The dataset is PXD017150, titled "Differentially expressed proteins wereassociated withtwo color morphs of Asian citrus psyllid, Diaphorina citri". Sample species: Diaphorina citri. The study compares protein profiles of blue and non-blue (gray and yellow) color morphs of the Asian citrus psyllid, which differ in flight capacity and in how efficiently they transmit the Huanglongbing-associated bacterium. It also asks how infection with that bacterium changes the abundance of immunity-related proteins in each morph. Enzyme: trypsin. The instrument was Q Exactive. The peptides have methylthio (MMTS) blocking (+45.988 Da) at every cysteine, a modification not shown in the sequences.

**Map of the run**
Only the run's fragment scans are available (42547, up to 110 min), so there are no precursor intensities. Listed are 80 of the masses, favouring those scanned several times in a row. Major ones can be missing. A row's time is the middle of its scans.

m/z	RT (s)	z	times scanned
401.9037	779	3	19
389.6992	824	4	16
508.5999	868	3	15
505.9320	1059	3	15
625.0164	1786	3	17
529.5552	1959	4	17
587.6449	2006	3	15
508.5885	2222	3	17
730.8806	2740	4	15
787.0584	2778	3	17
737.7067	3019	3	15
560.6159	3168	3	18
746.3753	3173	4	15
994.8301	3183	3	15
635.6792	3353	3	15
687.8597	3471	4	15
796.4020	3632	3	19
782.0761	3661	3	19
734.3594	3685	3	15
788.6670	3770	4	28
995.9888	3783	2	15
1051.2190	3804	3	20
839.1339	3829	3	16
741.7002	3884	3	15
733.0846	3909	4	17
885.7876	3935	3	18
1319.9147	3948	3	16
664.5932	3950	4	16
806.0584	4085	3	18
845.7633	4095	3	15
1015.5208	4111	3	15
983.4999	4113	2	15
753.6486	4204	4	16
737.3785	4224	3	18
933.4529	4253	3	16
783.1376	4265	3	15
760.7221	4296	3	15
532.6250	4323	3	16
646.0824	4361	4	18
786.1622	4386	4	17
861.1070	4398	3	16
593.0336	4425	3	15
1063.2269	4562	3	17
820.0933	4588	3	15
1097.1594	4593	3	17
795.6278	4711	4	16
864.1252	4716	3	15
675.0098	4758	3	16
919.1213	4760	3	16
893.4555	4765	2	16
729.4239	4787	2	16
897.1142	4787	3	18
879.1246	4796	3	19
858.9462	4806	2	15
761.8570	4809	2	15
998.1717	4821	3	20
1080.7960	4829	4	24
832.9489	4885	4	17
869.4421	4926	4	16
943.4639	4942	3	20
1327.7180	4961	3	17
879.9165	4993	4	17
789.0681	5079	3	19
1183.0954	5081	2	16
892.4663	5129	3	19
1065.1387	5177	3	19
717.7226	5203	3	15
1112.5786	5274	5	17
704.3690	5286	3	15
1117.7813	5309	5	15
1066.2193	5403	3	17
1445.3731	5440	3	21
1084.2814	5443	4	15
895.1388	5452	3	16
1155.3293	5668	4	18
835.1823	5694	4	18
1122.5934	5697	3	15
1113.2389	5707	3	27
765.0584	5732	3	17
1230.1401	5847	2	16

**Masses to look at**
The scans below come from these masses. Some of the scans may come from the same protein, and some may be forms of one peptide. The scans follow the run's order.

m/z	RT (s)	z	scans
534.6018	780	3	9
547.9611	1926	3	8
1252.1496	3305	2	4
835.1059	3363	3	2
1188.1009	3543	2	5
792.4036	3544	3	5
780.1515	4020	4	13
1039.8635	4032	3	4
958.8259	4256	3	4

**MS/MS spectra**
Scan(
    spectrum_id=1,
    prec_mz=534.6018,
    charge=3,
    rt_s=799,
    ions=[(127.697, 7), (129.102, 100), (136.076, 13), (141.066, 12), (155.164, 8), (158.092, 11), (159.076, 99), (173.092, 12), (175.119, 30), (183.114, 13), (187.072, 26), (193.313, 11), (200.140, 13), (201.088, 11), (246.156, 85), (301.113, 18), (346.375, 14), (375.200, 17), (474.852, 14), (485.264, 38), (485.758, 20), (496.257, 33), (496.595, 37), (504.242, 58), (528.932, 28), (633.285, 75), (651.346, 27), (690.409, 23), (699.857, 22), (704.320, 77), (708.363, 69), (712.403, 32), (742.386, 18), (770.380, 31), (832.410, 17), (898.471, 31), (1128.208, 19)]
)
First choice: DANLRAEKAEEEAR [0.99]
From: Tropomyosin isoform X4 (LOC103506877, A0A3Q0IN50)
Annotated peaks:
158.09	y1-NH3
159.08	a2
173.09	internal-AE-CO
175.12	y1
187.07	b2
200.14	internal-KA
201.09	internal-AE
246.16	y2
301.11	b3
375.20	y3
485.26	b9++
496.26	y13+++
496.60	y13+++ 13C
504.24	y4
528.93	parent-NH3+++
633.29	y5
651.35	y11++
699.86	y12-NH3++
704.32	y6
708.36	y12++
742.39	a7
770.38	b7
832.41	y7
898.47	b8

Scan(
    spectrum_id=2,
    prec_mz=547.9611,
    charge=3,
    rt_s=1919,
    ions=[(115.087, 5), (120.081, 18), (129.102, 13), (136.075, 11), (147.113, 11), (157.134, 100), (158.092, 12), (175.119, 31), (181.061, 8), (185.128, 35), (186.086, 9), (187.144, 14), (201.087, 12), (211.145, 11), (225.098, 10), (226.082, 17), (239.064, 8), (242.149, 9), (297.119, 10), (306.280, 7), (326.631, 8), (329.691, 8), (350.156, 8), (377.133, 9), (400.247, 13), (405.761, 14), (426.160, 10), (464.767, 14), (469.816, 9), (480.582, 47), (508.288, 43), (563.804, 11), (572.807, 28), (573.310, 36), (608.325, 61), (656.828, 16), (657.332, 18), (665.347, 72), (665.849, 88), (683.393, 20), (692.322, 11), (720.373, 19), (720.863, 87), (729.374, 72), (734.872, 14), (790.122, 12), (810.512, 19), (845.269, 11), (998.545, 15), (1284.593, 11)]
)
First choice: ALQNAESEVAALNRR [0.99]
From: Tropomyosin isoform X4 (LOC103506877, A0A3Q0IN50)
Annotated peaks:
157.13	a2
158.09	y1-NH3
175.12	y1
185.13	b2
186.09	internal-NA
201.09	internal-AE
242.15	internal-LQ
400.25	y7++
464.77	y8++
508.29	y9++
563.80	y10-H2O++
572.81	y10++
573.31	y10++ 13C
608.33	y11++
656.83	y12-NH3++
657.33	y12-NH3++ 13C
665.35	y12++
665.85	y12++ 13C
683.39	y6-NH3
720.37	y13-H2O++
720.86	y13-NH3++
729.37	y13++
998.55	y9-NH3

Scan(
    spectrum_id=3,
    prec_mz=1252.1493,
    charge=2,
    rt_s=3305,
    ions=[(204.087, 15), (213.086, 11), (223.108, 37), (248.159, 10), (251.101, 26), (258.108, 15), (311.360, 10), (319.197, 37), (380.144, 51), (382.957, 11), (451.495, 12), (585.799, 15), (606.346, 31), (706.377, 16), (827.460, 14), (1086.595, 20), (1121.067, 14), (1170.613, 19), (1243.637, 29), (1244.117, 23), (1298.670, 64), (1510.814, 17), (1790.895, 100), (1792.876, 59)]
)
First choice: KIQTIENDLDQTQEQLTSVATK [0.90]
From: Tropomyosin isoform X4 (LOC103506877, A0A3Q0IN50)
Annotated peaks:
248.16	y2
258.11	internal-QE
319.20	y3
606.35	y6
827.46	b7
1086.60	y10-H2O
1170.61	b10
1243.64	parent-NH3++
1298.67	b11
1790.90	y16

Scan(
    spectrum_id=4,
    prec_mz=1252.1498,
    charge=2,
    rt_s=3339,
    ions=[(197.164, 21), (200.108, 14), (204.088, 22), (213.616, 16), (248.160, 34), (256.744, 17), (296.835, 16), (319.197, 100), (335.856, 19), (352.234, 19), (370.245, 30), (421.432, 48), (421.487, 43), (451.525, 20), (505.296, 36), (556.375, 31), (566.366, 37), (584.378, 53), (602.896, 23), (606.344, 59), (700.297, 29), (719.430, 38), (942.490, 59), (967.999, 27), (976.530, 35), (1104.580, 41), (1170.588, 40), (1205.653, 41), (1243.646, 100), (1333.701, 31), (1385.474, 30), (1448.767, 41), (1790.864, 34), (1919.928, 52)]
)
The same precursor as scan 3. Shared peaks include that scan's b10, y2, y3, y6 and y16.
First choice: KIQTIENDLDQTQEQLTSVATK [0.99]
From: Tropomyosin isoform X4 (LOC103506877, A0A3Q0IN50)
Annotated peaks:
248.16	y2
319.20	y3
352.23	b3-H2O
370.25	b3
505.30	y5
566.37	b5-H2O
584.38	b5
606.34	y6
719.43	y7
942.49	b8
976.53	y9
1104.58	y10
1170.59	b10
1205.65	y11
1243.65	parent-NH3++
1333.70	y12
1790.86	y16
1919.93	y17

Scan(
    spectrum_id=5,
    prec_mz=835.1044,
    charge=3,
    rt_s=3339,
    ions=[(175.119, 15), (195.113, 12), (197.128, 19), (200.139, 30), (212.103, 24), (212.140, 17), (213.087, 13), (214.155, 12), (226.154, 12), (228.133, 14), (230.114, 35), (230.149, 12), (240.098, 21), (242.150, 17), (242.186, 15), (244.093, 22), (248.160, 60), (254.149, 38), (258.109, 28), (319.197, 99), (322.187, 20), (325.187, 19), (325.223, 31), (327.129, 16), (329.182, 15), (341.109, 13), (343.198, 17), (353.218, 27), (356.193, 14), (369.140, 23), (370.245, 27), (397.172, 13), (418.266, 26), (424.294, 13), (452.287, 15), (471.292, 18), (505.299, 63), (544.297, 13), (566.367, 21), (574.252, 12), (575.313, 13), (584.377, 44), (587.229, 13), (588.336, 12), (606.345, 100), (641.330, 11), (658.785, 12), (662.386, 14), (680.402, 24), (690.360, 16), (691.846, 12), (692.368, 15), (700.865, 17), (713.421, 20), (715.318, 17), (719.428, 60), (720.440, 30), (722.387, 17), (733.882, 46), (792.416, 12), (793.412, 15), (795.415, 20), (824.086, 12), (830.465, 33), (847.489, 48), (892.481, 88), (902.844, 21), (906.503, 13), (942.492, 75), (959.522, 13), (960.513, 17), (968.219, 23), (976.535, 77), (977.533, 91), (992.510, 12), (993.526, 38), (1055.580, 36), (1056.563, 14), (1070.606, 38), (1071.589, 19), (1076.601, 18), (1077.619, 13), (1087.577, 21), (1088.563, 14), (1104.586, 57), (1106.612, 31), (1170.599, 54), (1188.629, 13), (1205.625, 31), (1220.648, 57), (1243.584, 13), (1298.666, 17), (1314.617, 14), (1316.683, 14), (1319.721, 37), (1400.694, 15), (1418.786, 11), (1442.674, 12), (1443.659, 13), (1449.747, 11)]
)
Same neutral mass as scan 4, at another charge and at about the same time. Shared peaks include that scan's b10, y2, y3, y5, y6, y7, y9 and y10.
First choice: KIQTIENDLDQTQEQLTSVATK [0.99]
From: Tropomyosin isoform X4 (LOC103506877, A0A3Q0IN50)
Annotated peaks:
212.10	internal-QT-H2O
214.16	internal-IQ-CO
230.11	internal-QT
230.15	y2-H2O
240.10	internal-QE-H2O
242.15	internal-IQ
242.19	b2
244.09	internal-EN
248.16	y2
258.11	internal-QE
319.20	y3
325.19	internal-IQT-H2O
343.20	internal-IQT
353.22	b3-NH3
370.25	b3
418.27	y4
471.29	b4
505.30	y5
566.37	b5-H2O
584.38	b5
588.34	y6-H2O
606.35	y6
691.85	b12-NH3++
713.42	b6
719.43	y7
830.47	y8-NH3
847.49	y8
942.49	b8
976.54	y9
977.53	y9 13C
1055.58	b9
1104.59	y10
1170.60	b10
1205.63	y11
1298.67	b11

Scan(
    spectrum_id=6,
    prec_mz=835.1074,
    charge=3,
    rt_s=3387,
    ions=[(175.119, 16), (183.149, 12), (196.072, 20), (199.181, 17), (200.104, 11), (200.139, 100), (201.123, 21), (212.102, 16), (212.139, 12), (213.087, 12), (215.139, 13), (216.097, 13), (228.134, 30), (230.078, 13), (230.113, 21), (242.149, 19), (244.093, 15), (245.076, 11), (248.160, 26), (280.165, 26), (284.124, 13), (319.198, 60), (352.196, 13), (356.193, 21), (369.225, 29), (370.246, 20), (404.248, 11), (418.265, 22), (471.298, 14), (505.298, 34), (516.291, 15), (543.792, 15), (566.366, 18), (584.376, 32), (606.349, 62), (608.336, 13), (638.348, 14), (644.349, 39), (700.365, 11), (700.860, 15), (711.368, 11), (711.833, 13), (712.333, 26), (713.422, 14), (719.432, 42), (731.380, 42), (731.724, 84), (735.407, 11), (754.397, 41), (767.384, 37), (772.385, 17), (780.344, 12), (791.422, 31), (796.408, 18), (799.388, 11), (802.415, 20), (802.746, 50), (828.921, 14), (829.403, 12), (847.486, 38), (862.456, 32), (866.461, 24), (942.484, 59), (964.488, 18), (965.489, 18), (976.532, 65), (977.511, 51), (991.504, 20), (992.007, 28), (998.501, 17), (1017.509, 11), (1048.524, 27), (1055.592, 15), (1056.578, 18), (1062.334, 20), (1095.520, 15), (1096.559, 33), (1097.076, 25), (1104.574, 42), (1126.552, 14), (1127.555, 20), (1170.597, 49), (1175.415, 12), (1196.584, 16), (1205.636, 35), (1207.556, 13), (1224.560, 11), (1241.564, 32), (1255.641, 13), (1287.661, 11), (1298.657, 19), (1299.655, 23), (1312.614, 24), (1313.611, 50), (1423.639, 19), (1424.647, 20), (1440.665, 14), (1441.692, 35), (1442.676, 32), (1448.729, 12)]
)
Same precursor as scan 5. Recurring here: that scan's y4, y5, y6, y7, y8, y9, y10 and y11.
First choice: KIQTIENDLDQTQEQLTSVATK [0.90]
From: Tropomyosin isoform X4 (LOC103506877, A0A3Q0IN50)
Annotated peaks:
201.12	y4-NH3++
248.16	y2
319.20	y3
370.25	b3
418.27	y4
471.30	b4
505.30	y5
543.79	y10-H2O++
566.37	b5-H2O
584.38	b5
606.35	y6
700.37	b12++
713.42	b6
719.43	y7
828.92	b14++
847.49	y8
942.48	b8
976.53	y9
991.50	b17-NH3++
992.01	b17-NH3++ 13C
1055.59	b9
1104.57	y10
1170.60	b10
1205.64	y11
1298.66	b11
1299.66	b11 13C
1448.73	y13

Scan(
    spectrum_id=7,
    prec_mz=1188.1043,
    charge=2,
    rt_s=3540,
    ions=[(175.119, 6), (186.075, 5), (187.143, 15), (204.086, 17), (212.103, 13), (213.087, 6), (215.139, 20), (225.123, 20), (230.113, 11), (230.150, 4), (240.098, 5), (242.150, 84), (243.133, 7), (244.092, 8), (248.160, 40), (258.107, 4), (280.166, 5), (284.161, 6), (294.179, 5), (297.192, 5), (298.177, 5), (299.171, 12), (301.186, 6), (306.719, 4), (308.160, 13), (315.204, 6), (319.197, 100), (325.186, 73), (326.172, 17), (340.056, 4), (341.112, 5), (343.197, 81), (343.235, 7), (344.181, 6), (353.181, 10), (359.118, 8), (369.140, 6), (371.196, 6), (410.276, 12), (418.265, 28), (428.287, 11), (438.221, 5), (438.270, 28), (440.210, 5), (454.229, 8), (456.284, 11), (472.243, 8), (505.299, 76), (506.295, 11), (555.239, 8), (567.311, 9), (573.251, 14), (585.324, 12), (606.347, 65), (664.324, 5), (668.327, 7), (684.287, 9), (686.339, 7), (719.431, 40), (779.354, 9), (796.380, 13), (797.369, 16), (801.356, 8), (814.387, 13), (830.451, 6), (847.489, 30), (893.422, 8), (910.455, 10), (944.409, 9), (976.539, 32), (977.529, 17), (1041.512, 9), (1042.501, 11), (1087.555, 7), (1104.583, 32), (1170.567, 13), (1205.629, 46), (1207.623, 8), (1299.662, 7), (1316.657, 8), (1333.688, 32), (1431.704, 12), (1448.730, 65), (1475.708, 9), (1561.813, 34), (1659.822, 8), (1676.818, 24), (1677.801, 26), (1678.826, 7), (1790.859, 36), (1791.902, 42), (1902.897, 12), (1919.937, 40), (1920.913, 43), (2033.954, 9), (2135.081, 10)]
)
Relative to scan 3, this peptide measures about 128.09 Da lighter. Recurring here: scan 3's y2, y3, y6 and y16. Shifted by that mass: scan 3's b10 to 1042.50 (b9 here), b11 to 1170.57 (b10 here).
First choice: IQTIENDLDQTQEQLTSVATK [0.99]
From: Tropomyosin isoform X4 (LOC103506877, A0A3Q0IN50)
Annotated peaks:
187.14	internal-TI-CO
212.10	internal-QT-H2O
215.14	internal-TI
225.12	b2-NH3
230.11	internal-QT
230.15	y2-H2O
240.10	internal-QE-H2O
242.15	b2
243.13	internal-IE
244.09	internal-EN
248.16	y2
258.11	internal-QE
301.19	y3-H2O
315.20	a3
319.20	y3
325.19	b3-H2O
326.17	b3-NH3
343.20	b3
344.18	internal-TIE
359.12	internal-END
418.27	y4
428.29	a4
438.27	b4-H2O
456.28	b4
472.24	internal-QTIE
505.30	y5
567.31	b5-H2O
585.32	b5
606.35	y6
719.43	y7
796.38	b7-H2O
797.37	b7-NH3
814.39	b7
830.45	y8-NH3
847.49	y8
910.46	b8-NH3
976.54	y9
1042.50	b9
1087.56	y10-NH3
1104.58	y10
1170.57	b10
1205.63	y11
1316.66	y12-NH3
1333.69	y12
1431.70	y13-NH3
1448.73	y13
1561.81	y14
1659.82	y15-NH3
1676.82	y15
1790.86	y16
1902.90	y17-NH3
1919.94	y17

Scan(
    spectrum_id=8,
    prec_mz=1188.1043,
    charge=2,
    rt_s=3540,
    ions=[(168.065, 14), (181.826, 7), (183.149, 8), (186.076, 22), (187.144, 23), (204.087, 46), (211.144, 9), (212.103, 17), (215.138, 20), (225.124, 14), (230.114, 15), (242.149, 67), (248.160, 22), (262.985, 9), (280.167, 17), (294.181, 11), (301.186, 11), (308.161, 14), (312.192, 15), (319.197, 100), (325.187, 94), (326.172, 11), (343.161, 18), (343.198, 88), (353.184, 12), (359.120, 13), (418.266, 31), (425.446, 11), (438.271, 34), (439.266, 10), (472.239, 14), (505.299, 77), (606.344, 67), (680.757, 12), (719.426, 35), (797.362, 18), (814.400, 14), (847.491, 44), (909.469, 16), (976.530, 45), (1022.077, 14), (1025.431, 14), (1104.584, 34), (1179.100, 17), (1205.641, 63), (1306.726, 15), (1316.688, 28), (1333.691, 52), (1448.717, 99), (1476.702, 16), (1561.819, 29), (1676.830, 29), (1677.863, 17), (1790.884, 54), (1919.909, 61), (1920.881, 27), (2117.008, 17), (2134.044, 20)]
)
The same precursor as scan 7 and at about the same time. Recurring here: scan 7's y10, y11, y12, y13, y14, y15, y16 and y17.
First choice: IQTIENDLDQTQEQLTSVATK [0.99]
From: Tropomyosin isoform X4 (LOC103506877, A0A3Q0IN50)
Annotated peaks:
187.14	internal-TI-CO
212.10	internal-QT-H2O
215.14	internal-TI
225.12	b2-NH3
230.11	internal-QT
242.15	b2
248.16	y2
301.19	y3-H2O
319.20	y3
325.19	b3-H2O
326.17	b3-NH3
343.16	internal-NDL
343.20	b3
359.12	internal-END
418.27	y4
438.27	b4-H2O
472.24	internal-QTIE
505.30	y5
606.34	y6
719.43	y7
797.36	b7-NH3
814.40	b7
847.49	y8
909.47	b8-H2O
976.53	y9
1104.58	y10
1179.10	parent-H2O++
1205.64	y11
1316.69	y12-NH3
1333.69	y12
1448.72	y13
1561.82	y14
1676.83	y15
1790.88	y16
1919.91	y17
2117.01	y19-NH3
2134.04	y19

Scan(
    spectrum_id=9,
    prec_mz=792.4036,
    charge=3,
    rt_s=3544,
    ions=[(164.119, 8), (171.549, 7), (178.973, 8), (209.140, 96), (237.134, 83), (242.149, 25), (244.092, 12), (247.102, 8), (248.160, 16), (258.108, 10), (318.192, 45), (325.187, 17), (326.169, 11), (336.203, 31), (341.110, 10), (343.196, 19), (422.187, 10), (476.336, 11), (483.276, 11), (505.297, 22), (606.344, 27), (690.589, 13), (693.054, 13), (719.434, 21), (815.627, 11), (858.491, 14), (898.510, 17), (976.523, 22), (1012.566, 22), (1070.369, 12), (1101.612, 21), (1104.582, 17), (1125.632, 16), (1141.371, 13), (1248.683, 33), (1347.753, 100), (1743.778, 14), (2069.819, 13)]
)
Same neutral mass as scan 7, at another charge and at about the same time. The peaks in common include scan 7's b2, b3, y2, y5, y6, y7, y9 and y10.
First choice: IQTIENDLDQTQEQLTSVATK [0.90]
From: Tropomyosin isoform X4 (LOC103506877, A0A3Q0IN50)
Annotated peaks:
242.15	b2
248.16	y2
325.19	b3-H2O
326.17	b3-NH3
343.20	b3
505.30	y5
606.34	y6
719.43	y7
976.52	y9
1104.58	y10
Another precursor seems to contribute: HVVFGSVVEGLDVVK/2 at m/z 792.44, with b2 237.13, b3 336.20, y8 858.49, y11 1101.61, y12 1248.68, y13 1347.75

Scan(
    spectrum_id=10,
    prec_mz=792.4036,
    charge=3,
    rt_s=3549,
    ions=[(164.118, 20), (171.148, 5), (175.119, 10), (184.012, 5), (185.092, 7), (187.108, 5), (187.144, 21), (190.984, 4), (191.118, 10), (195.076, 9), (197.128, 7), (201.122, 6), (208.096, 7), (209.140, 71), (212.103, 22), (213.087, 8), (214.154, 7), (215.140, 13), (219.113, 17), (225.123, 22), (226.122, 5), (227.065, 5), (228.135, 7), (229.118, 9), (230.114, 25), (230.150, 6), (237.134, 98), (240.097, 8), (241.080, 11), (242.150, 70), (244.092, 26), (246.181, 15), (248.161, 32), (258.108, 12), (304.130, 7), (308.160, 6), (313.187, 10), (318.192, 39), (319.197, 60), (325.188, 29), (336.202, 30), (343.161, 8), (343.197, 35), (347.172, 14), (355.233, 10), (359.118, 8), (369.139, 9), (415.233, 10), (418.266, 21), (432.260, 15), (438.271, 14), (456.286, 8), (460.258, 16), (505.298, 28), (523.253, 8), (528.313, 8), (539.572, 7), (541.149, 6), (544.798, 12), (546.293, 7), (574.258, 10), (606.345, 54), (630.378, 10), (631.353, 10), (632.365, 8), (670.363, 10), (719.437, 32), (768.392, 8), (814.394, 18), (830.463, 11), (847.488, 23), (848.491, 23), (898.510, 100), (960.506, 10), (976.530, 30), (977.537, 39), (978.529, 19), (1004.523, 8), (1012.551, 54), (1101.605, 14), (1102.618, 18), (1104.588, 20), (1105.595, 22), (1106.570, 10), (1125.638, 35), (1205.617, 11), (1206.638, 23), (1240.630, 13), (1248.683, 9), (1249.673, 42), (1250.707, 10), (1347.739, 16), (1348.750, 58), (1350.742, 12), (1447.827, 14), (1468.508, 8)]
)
Same precursor as scan 9 and at about the same time. Shared peaks include that scan's b2, b3, y2, y5, y6, y7, y9 and y10.
First choice: IQTIENDLDQTQEQLTSVATK [0.99]
From: Tropomyosin isoform X4 (LOC103506877, A0A3Q0IN50)
Annotated peaks:
201.12	y4-NH3++
214.15	a2
225.12	b2-NH3
230.15	y2-H2O
242.15	b2
248.16	y2
319.20	y3
325.19	b3-H2O
343.16	internal-NDL
343.20	b3
359.12	internal-END
418.27	y4
438.27	b4-H2O
456.29	b4
505.30	y5
606.35	y6
719.44	y7
814.39	b7
830.46	y8-NH3
847.49	y8
848.49	y8 13C
976.53	y9
1104.59	y10
1105.60	y10 13C

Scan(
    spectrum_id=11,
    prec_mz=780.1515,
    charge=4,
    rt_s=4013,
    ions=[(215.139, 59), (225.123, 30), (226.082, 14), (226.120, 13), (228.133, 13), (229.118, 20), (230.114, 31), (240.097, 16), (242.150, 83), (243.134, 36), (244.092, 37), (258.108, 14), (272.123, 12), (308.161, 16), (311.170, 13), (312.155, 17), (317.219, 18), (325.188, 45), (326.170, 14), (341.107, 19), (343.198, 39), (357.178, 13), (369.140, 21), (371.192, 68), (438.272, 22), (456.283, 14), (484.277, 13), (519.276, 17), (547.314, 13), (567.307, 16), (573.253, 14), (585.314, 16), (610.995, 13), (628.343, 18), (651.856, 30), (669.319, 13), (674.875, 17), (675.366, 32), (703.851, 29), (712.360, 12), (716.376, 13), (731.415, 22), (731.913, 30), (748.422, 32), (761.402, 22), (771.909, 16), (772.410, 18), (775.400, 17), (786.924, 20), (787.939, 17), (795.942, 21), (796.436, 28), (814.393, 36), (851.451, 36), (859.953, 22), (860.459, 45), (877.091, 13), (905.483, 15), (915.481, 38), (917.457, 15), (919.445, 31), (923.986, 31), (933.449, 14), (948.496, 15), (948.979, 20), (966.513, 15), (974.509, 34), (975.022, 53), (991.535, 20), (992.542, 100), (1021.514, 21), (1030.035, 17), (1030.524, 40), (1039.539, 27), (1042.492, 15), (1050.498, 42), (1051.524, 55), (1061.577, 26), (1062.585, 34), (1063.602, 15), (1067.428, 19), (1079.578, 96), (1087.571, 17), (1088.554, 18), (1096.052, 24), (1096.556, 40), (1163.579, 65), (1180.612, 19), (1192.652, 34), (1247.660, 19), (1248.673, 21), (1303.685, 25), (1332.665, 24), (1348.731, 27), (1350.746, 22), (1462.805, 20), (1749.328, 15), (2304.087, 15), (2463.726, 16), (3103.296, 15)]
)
Relative to scan 7, the neutral mass is about 742.38 Da heavier. Shared peaks include scan 7's b2, b3, b4, b5, b7 and b9. Shifted by that mass: that scan's y3 to 1061.58 (y9 here), y5 to 1247.66 (y11 here), y6 to 1348.73 (y12 here).
First choice: IQTIENDLDQTQEQLTSVATKLEEKDK [0.99]
From: Tropomyosin isoform X4 (LOC103506877, A0A3Q0IN50)
Annotated peaks:
225.12	b2-NH3
242.15	b2
325.19	b3-H2O
326.17	b3-NH3
343.20	b3
357.18	internal-IEN
371.19	internal-EQL
438.27	b4-H2O
456.28	b4
519.28	y4
567.31	b5-H2O
585.31	b5
674.88	y12++
731.42	y13++
731.91	y13++ 13C
761.40	y6
786.92	y14-NH3++
814.39	b7
851.45	y15-NH3++
859.95	y15++
860.46	y15++ 13C
915.48	y16-NH3++
923.99	y16++
974.51	y17++
1030.04	y18-NH3++
1042.49	b9
1061.58	y9
1062.59	y9 13C
1096.05	y19++
1096.56	y19++ 13C
1247.66	y11
1248.67	y11 13C
1348.73	y12

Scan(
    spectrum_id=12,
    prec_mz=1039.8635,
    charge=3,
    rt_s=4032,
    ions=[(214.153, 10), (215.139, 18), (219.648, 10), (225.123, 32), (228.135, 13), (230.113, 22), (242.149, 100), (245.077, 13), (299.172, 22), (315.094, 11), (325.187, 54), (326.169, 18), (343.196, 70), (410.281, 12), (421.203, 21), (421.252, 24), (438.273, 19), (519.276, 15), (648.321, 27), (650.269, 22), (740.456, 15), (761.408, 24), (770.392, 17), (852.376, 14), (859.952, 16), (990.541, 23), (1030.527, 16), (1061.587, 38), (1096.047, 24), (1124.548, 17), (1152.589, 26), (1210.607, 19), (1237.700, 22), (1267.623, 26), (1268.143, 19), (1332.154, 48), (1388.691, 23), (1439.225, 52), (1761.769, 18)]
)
The same neutral mass as scan 11, at another charge and at about the same time. Recurring here: that scan's b2, b3, y4, y6, y9, y15++ and y19++.
First choice: IQTIENDLDQTQEQLTSVATKLEEKDK [0.90]
From: Tropomyosin isoform X4 (LOC103506877, A0A3Q0IN50)
Annotated peaks:
214.15	a2
215.14	internal-TI
225.12	b2-NH3
230.11	internal-QT
242.15	b2
325.19	b3-H2O
326.17	b3-NH3
343.20	b3
438.27	b4-H2O
519.28	y4
648.32	y5
761.41	y6
859.95	y15++
990.54	y8
1061.59	y9
1096.05	y19++
1152.59	y20++

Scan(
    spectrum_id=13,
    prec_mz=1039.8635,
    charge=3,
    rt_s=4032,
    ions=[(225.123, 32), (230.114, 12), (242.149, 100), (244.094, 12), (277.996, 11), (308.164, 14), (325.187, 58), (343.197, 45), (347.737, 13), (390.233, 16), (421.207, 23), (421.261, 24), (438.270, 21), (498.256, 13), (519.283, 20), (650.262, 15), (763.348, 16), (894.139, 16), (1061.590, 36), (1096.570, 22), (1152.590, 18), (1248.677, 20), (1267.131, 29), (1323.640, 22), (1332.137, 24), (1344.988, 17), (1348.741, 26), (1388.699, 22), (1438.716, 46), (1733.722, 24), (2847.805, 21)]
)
Same precursor as scan 12 and at about the same time. The peaks in common include that scan's b2, b3, y4, y9 and y20++.
First choice: IQTIENDLDQTQEQLTSVATKLEEKDK [0.90]
From: Tropomyosin isoform X4 (LOC103506877, A0A3Q0IN50)
Annotated peaks:
225.12	b2-NH3
230.11	internal-QT
242.15	b2
244.09	internal-EN
325.19	b3-H2O
343.20	b3
390.23	y3
438.27	b4-H2O
519.28	y4
1061.59	y9
1152.59	y20++
1267.13	y22++
1348.74	y12
1438.72	y25++

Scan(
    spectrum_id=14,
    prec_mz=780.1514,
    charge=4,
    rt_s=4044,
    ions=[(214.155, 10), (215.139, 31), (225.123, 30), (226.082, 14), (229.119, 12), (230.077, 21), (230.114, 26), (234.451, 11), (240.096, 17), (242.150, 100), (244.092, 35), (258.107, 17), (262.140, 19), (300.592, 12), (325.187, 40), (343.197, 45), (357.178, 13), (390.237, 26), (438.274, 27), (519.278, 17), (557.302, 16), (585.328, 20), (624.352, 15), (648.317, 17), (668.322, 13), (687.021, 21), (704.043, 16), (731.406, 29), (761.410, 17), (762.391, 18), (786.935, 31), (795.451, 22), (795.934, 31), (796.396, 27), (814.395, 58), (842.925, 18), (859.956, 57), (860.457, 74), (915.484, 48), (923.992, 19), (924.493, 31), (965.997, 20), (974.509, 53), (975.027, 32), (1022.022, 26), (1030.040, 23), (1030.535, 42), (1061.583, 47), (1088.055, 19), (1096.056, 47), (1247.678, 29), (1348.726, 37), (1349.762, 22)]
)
The same precursor as scan 11. Shared peaks include scan 11's y9, y11, y12, y13++, y15++, y16++, y17++ and y19++.
First choice: IQTIENDLDQTQEQLTSVATKLEEKDK [0.99]
From: Tropomyosin isoform X4 (LOC103506877, A0A3Q0IN50)
Annotated peaks:
214.16	a2
215.14	internal-TI
225.12	b2-NH3
226.08	internal-EN-H2O
229.12	internal-DL
230.08	internal-ND
230.11	internal-QT
240.10	internal-QE-H2O
242.15	b2
244.09	internal-EN
258.11	internal-QE
262.14	y2
325.19	b3-H2O
343.20	b3
357.18	internal-IEN
390.24	y3
438.27	b4-H2O
519.28	y4
585.33	b5
624.35	y11++
648.32	y5
731.41	y13++
761.41	y6
786.94	y14-NH3++
795.45	y14++
796.40	b7-H2O
814.40	b7
859.96	y15++
860.46	y15++ 13C
915.48	y16-NH3++
923.99	y16++
924.49	y16++ 13C
966.00	y17-NH3++
974.51	y17++
1030.04	y18-NH3++
1030.54	y18-NH3++ 13C
1061.58	y9
1096.06	y19++
1247.68	y11
1348.73	y12

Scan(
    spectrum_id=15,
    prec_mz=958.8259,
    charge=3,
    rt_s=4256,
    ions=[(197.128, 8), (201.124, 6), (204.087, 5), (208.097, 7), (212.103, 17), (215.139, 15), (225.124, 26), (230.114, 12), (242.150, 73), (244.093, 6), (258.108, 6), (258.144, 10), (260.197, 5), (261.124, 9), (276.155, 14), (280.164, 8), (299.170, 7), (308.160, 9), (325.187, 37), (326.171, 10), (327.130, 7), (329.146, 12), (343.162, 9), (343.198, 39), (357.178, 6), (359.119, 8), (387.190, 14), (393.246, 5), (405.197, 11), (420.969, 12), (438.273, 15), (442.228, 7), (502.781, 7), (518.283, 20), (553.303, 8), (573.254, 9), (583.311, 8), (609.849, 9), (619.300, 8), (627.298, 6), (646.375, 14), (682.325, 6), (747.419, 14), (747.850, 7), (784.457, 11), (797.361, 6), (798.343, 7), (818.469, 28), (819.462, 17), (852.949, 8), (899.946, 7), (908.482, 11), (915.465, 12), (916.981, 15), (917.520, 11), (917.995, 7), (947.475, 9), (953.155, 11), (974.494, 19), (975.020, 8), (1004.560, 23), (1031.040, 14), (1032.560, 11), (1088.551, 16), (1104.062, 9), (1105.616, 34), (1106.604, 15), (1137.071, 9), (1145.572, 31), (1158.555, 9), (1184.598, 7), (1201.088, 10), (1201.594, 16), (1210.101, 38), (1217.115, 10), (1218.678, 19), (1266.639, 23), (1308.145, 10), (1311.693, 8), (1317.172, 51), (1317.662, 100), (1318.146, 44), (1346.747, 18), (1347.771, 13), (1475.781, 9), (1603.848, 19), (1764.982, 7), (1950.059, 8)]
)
Relative to scan 12, this peptide measures about 243.11 Da lighter. Recurring here: scan 12's b2 and b3. Shifted by that mass: that scan's y4 to 276.16 (y2 here), y5 to 405.20 (y3 here), y6 to 518.28 (y4 here), y8 to 747.42 (y6 here), y9 to 818.47 (y7 here).
First choice: IQTIENDLDQTQEQLTSVATKLEEK [0.99]
From: Tropomyosin isoform X4 (LOC103506877, A0A3Q0IN50)
Annotated peaks:
197.13	internal-TI-H2O
212.10	internal-QT-H2O
215.14	internal-TI
225.12	b2-NH3
230.11	internal-QT
242.15	b2
244.09	internal-EN
258.11	internal-QE
258.14	y2-H2O
276.16	y2
325.19	b3-H2O
326.17	b3-NH3
343.16	internal-NDL
343.20	b3
357.18	internal-IEN
359.12	internal-END
387.19	y3-H2O
405.20	y3
438.27	b4-H2O
502.78	y9++
518.28	y4
553.30	y10++
609.85	y11++
646.38	y5
747.42	y6
797.36	b7-NH3
818.47	y7
852.95	y15++
908.48	y16-NH3++
916.98	y16++
917.52	y8
953.16	parent-NH3+++
974.49	y17++
1004.56	y9
1031.04	y18++
1088.55	y19++
1105.62	y10
1137.07	y20-NH3++
1145.57	y20++
1201.09	y21-H2O++
1201.59	y21-NH3++
1210.10	y21++
1218.68	y11
1266.64	y22++
1308.15	y23-H2O++
1317.17	y23++
1346.75	y12
1475.78	y13
1603.85	y14

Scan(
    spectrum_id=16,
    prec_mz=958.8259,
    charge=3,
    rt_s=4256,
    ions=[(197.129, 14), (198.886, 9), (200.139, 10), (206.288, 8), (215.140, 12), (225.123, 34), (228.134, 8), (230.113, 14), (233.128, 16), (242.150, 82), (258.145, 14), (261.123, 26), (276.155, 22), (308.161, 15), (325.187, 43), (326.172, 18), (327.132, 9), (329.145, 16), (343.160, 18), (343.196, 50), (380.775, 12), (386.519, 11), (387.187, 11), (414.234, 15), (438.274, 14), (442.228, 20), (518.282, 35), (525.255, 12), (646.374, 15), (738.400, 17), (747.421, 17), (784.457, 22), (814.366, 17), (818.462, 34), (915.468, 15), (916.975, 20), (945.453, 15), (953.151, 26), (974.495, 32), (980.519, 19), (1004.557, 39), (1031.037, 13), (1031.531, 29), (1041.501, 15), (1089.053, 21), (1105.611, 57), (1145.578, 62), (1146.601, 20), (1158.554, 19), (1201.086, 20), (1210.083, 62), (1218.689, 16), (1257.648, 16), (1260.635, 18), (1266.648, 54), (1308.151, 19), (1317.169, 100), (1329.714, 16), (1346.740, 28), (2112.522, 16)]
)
Same precursor as scan 15 and at about the same time. The peaks in common include scan 15's y12, y16++, y17++, y18++, y20++, y21++, y22++ and y23++.
First choice: IQTIENDLDQTQEQLTSVATKLEEK [0.99]
From: Tropomyosin isoform X4 (LOC103506877, A0A3Q0IN50)
Annotated peaks:
197.13	internal-TI-H2O
215.14	internal-TI
225.12	b2-NH3
230.11	internal-QT
242.15	b2
258.15	y2-H2O
276.16	y2
325.19	b3-H2O
326.17	b3-NH3
343.16	internal-NDL
343.20	b3
387.19	y3-H2O
438.27	b4-H2O
518.28	y4
646.37	y5
738.40	y13++
747.42	y6
818.46	y7
916.98	y16++
953.15	parent-NH3+++
974.50	y17++
1004.56	y9
1031.04	y18++
1031.53	y18++ 13C
1105.61	y10
1145.58	y20++
1201.09	y21-H2O++
1210.08	y21++
1218.69	y11
1257.65	y22-H2O++
1266.65	y22++
1308.15	y23-H2O++
1317.17	y23++
1329.71	y12-NH3
1346.74	y12

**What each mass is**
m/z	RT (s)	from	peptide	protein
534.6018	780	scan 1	DANLRAEKAEEEAR	Tropomyosin isoform X4 (A0A3Q0IN50)
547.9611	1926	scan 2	ALQNAESEVAALNRR	Tropomyosin isoform X4 (A0A3Q0IN50)
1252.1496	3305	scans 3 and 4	KIQTIENDLDQTQEQLTSVATK	Tropomyosin isoform X4 (A0A3Q0IN50)
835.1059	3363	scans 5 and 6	KIQTIENDLDQTQEQLTSVATK	Tropomyosin isoform X4 (A0A3Q0IN50)
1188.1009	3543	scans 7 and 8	IQTIENDLDQTQEQLTSVATK	Tropomyosin isoform X4 (A0A3Q0IN50)
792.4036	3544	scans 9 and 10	IQTIENDLDQTQEQLTSVATK	Tropomyosin isoform X4 (A0A3Q0IN50)
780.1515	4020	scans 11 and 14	IQTIENDLDQTQEQLTSVATKLEEKDK	Tropomyosin isoform X4 (A0A3Q0IN50)
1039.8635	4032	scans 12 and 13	IQTIENDLDQTQEQLTSVATKLEEKDK	Tropomyosin isoform X4 (A0A3Q0IN50)
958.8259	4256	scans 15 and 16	IQTIENDLDQTQEQLTSVATKLEEK	Tropomyosin isoform X4 (A0A3Q0IN50)

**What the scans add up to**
- Scans 1, 2, 3, 4, 5, 6, 7, 8, 9, 10, 11, 12, 13, 14, 15 and 16: 6 peptides of Tropomyosin isoform X4 (LOC103506877, A0A3Q0IN50). These scans cover residues 31-44 and 49-91 of its 316 residues.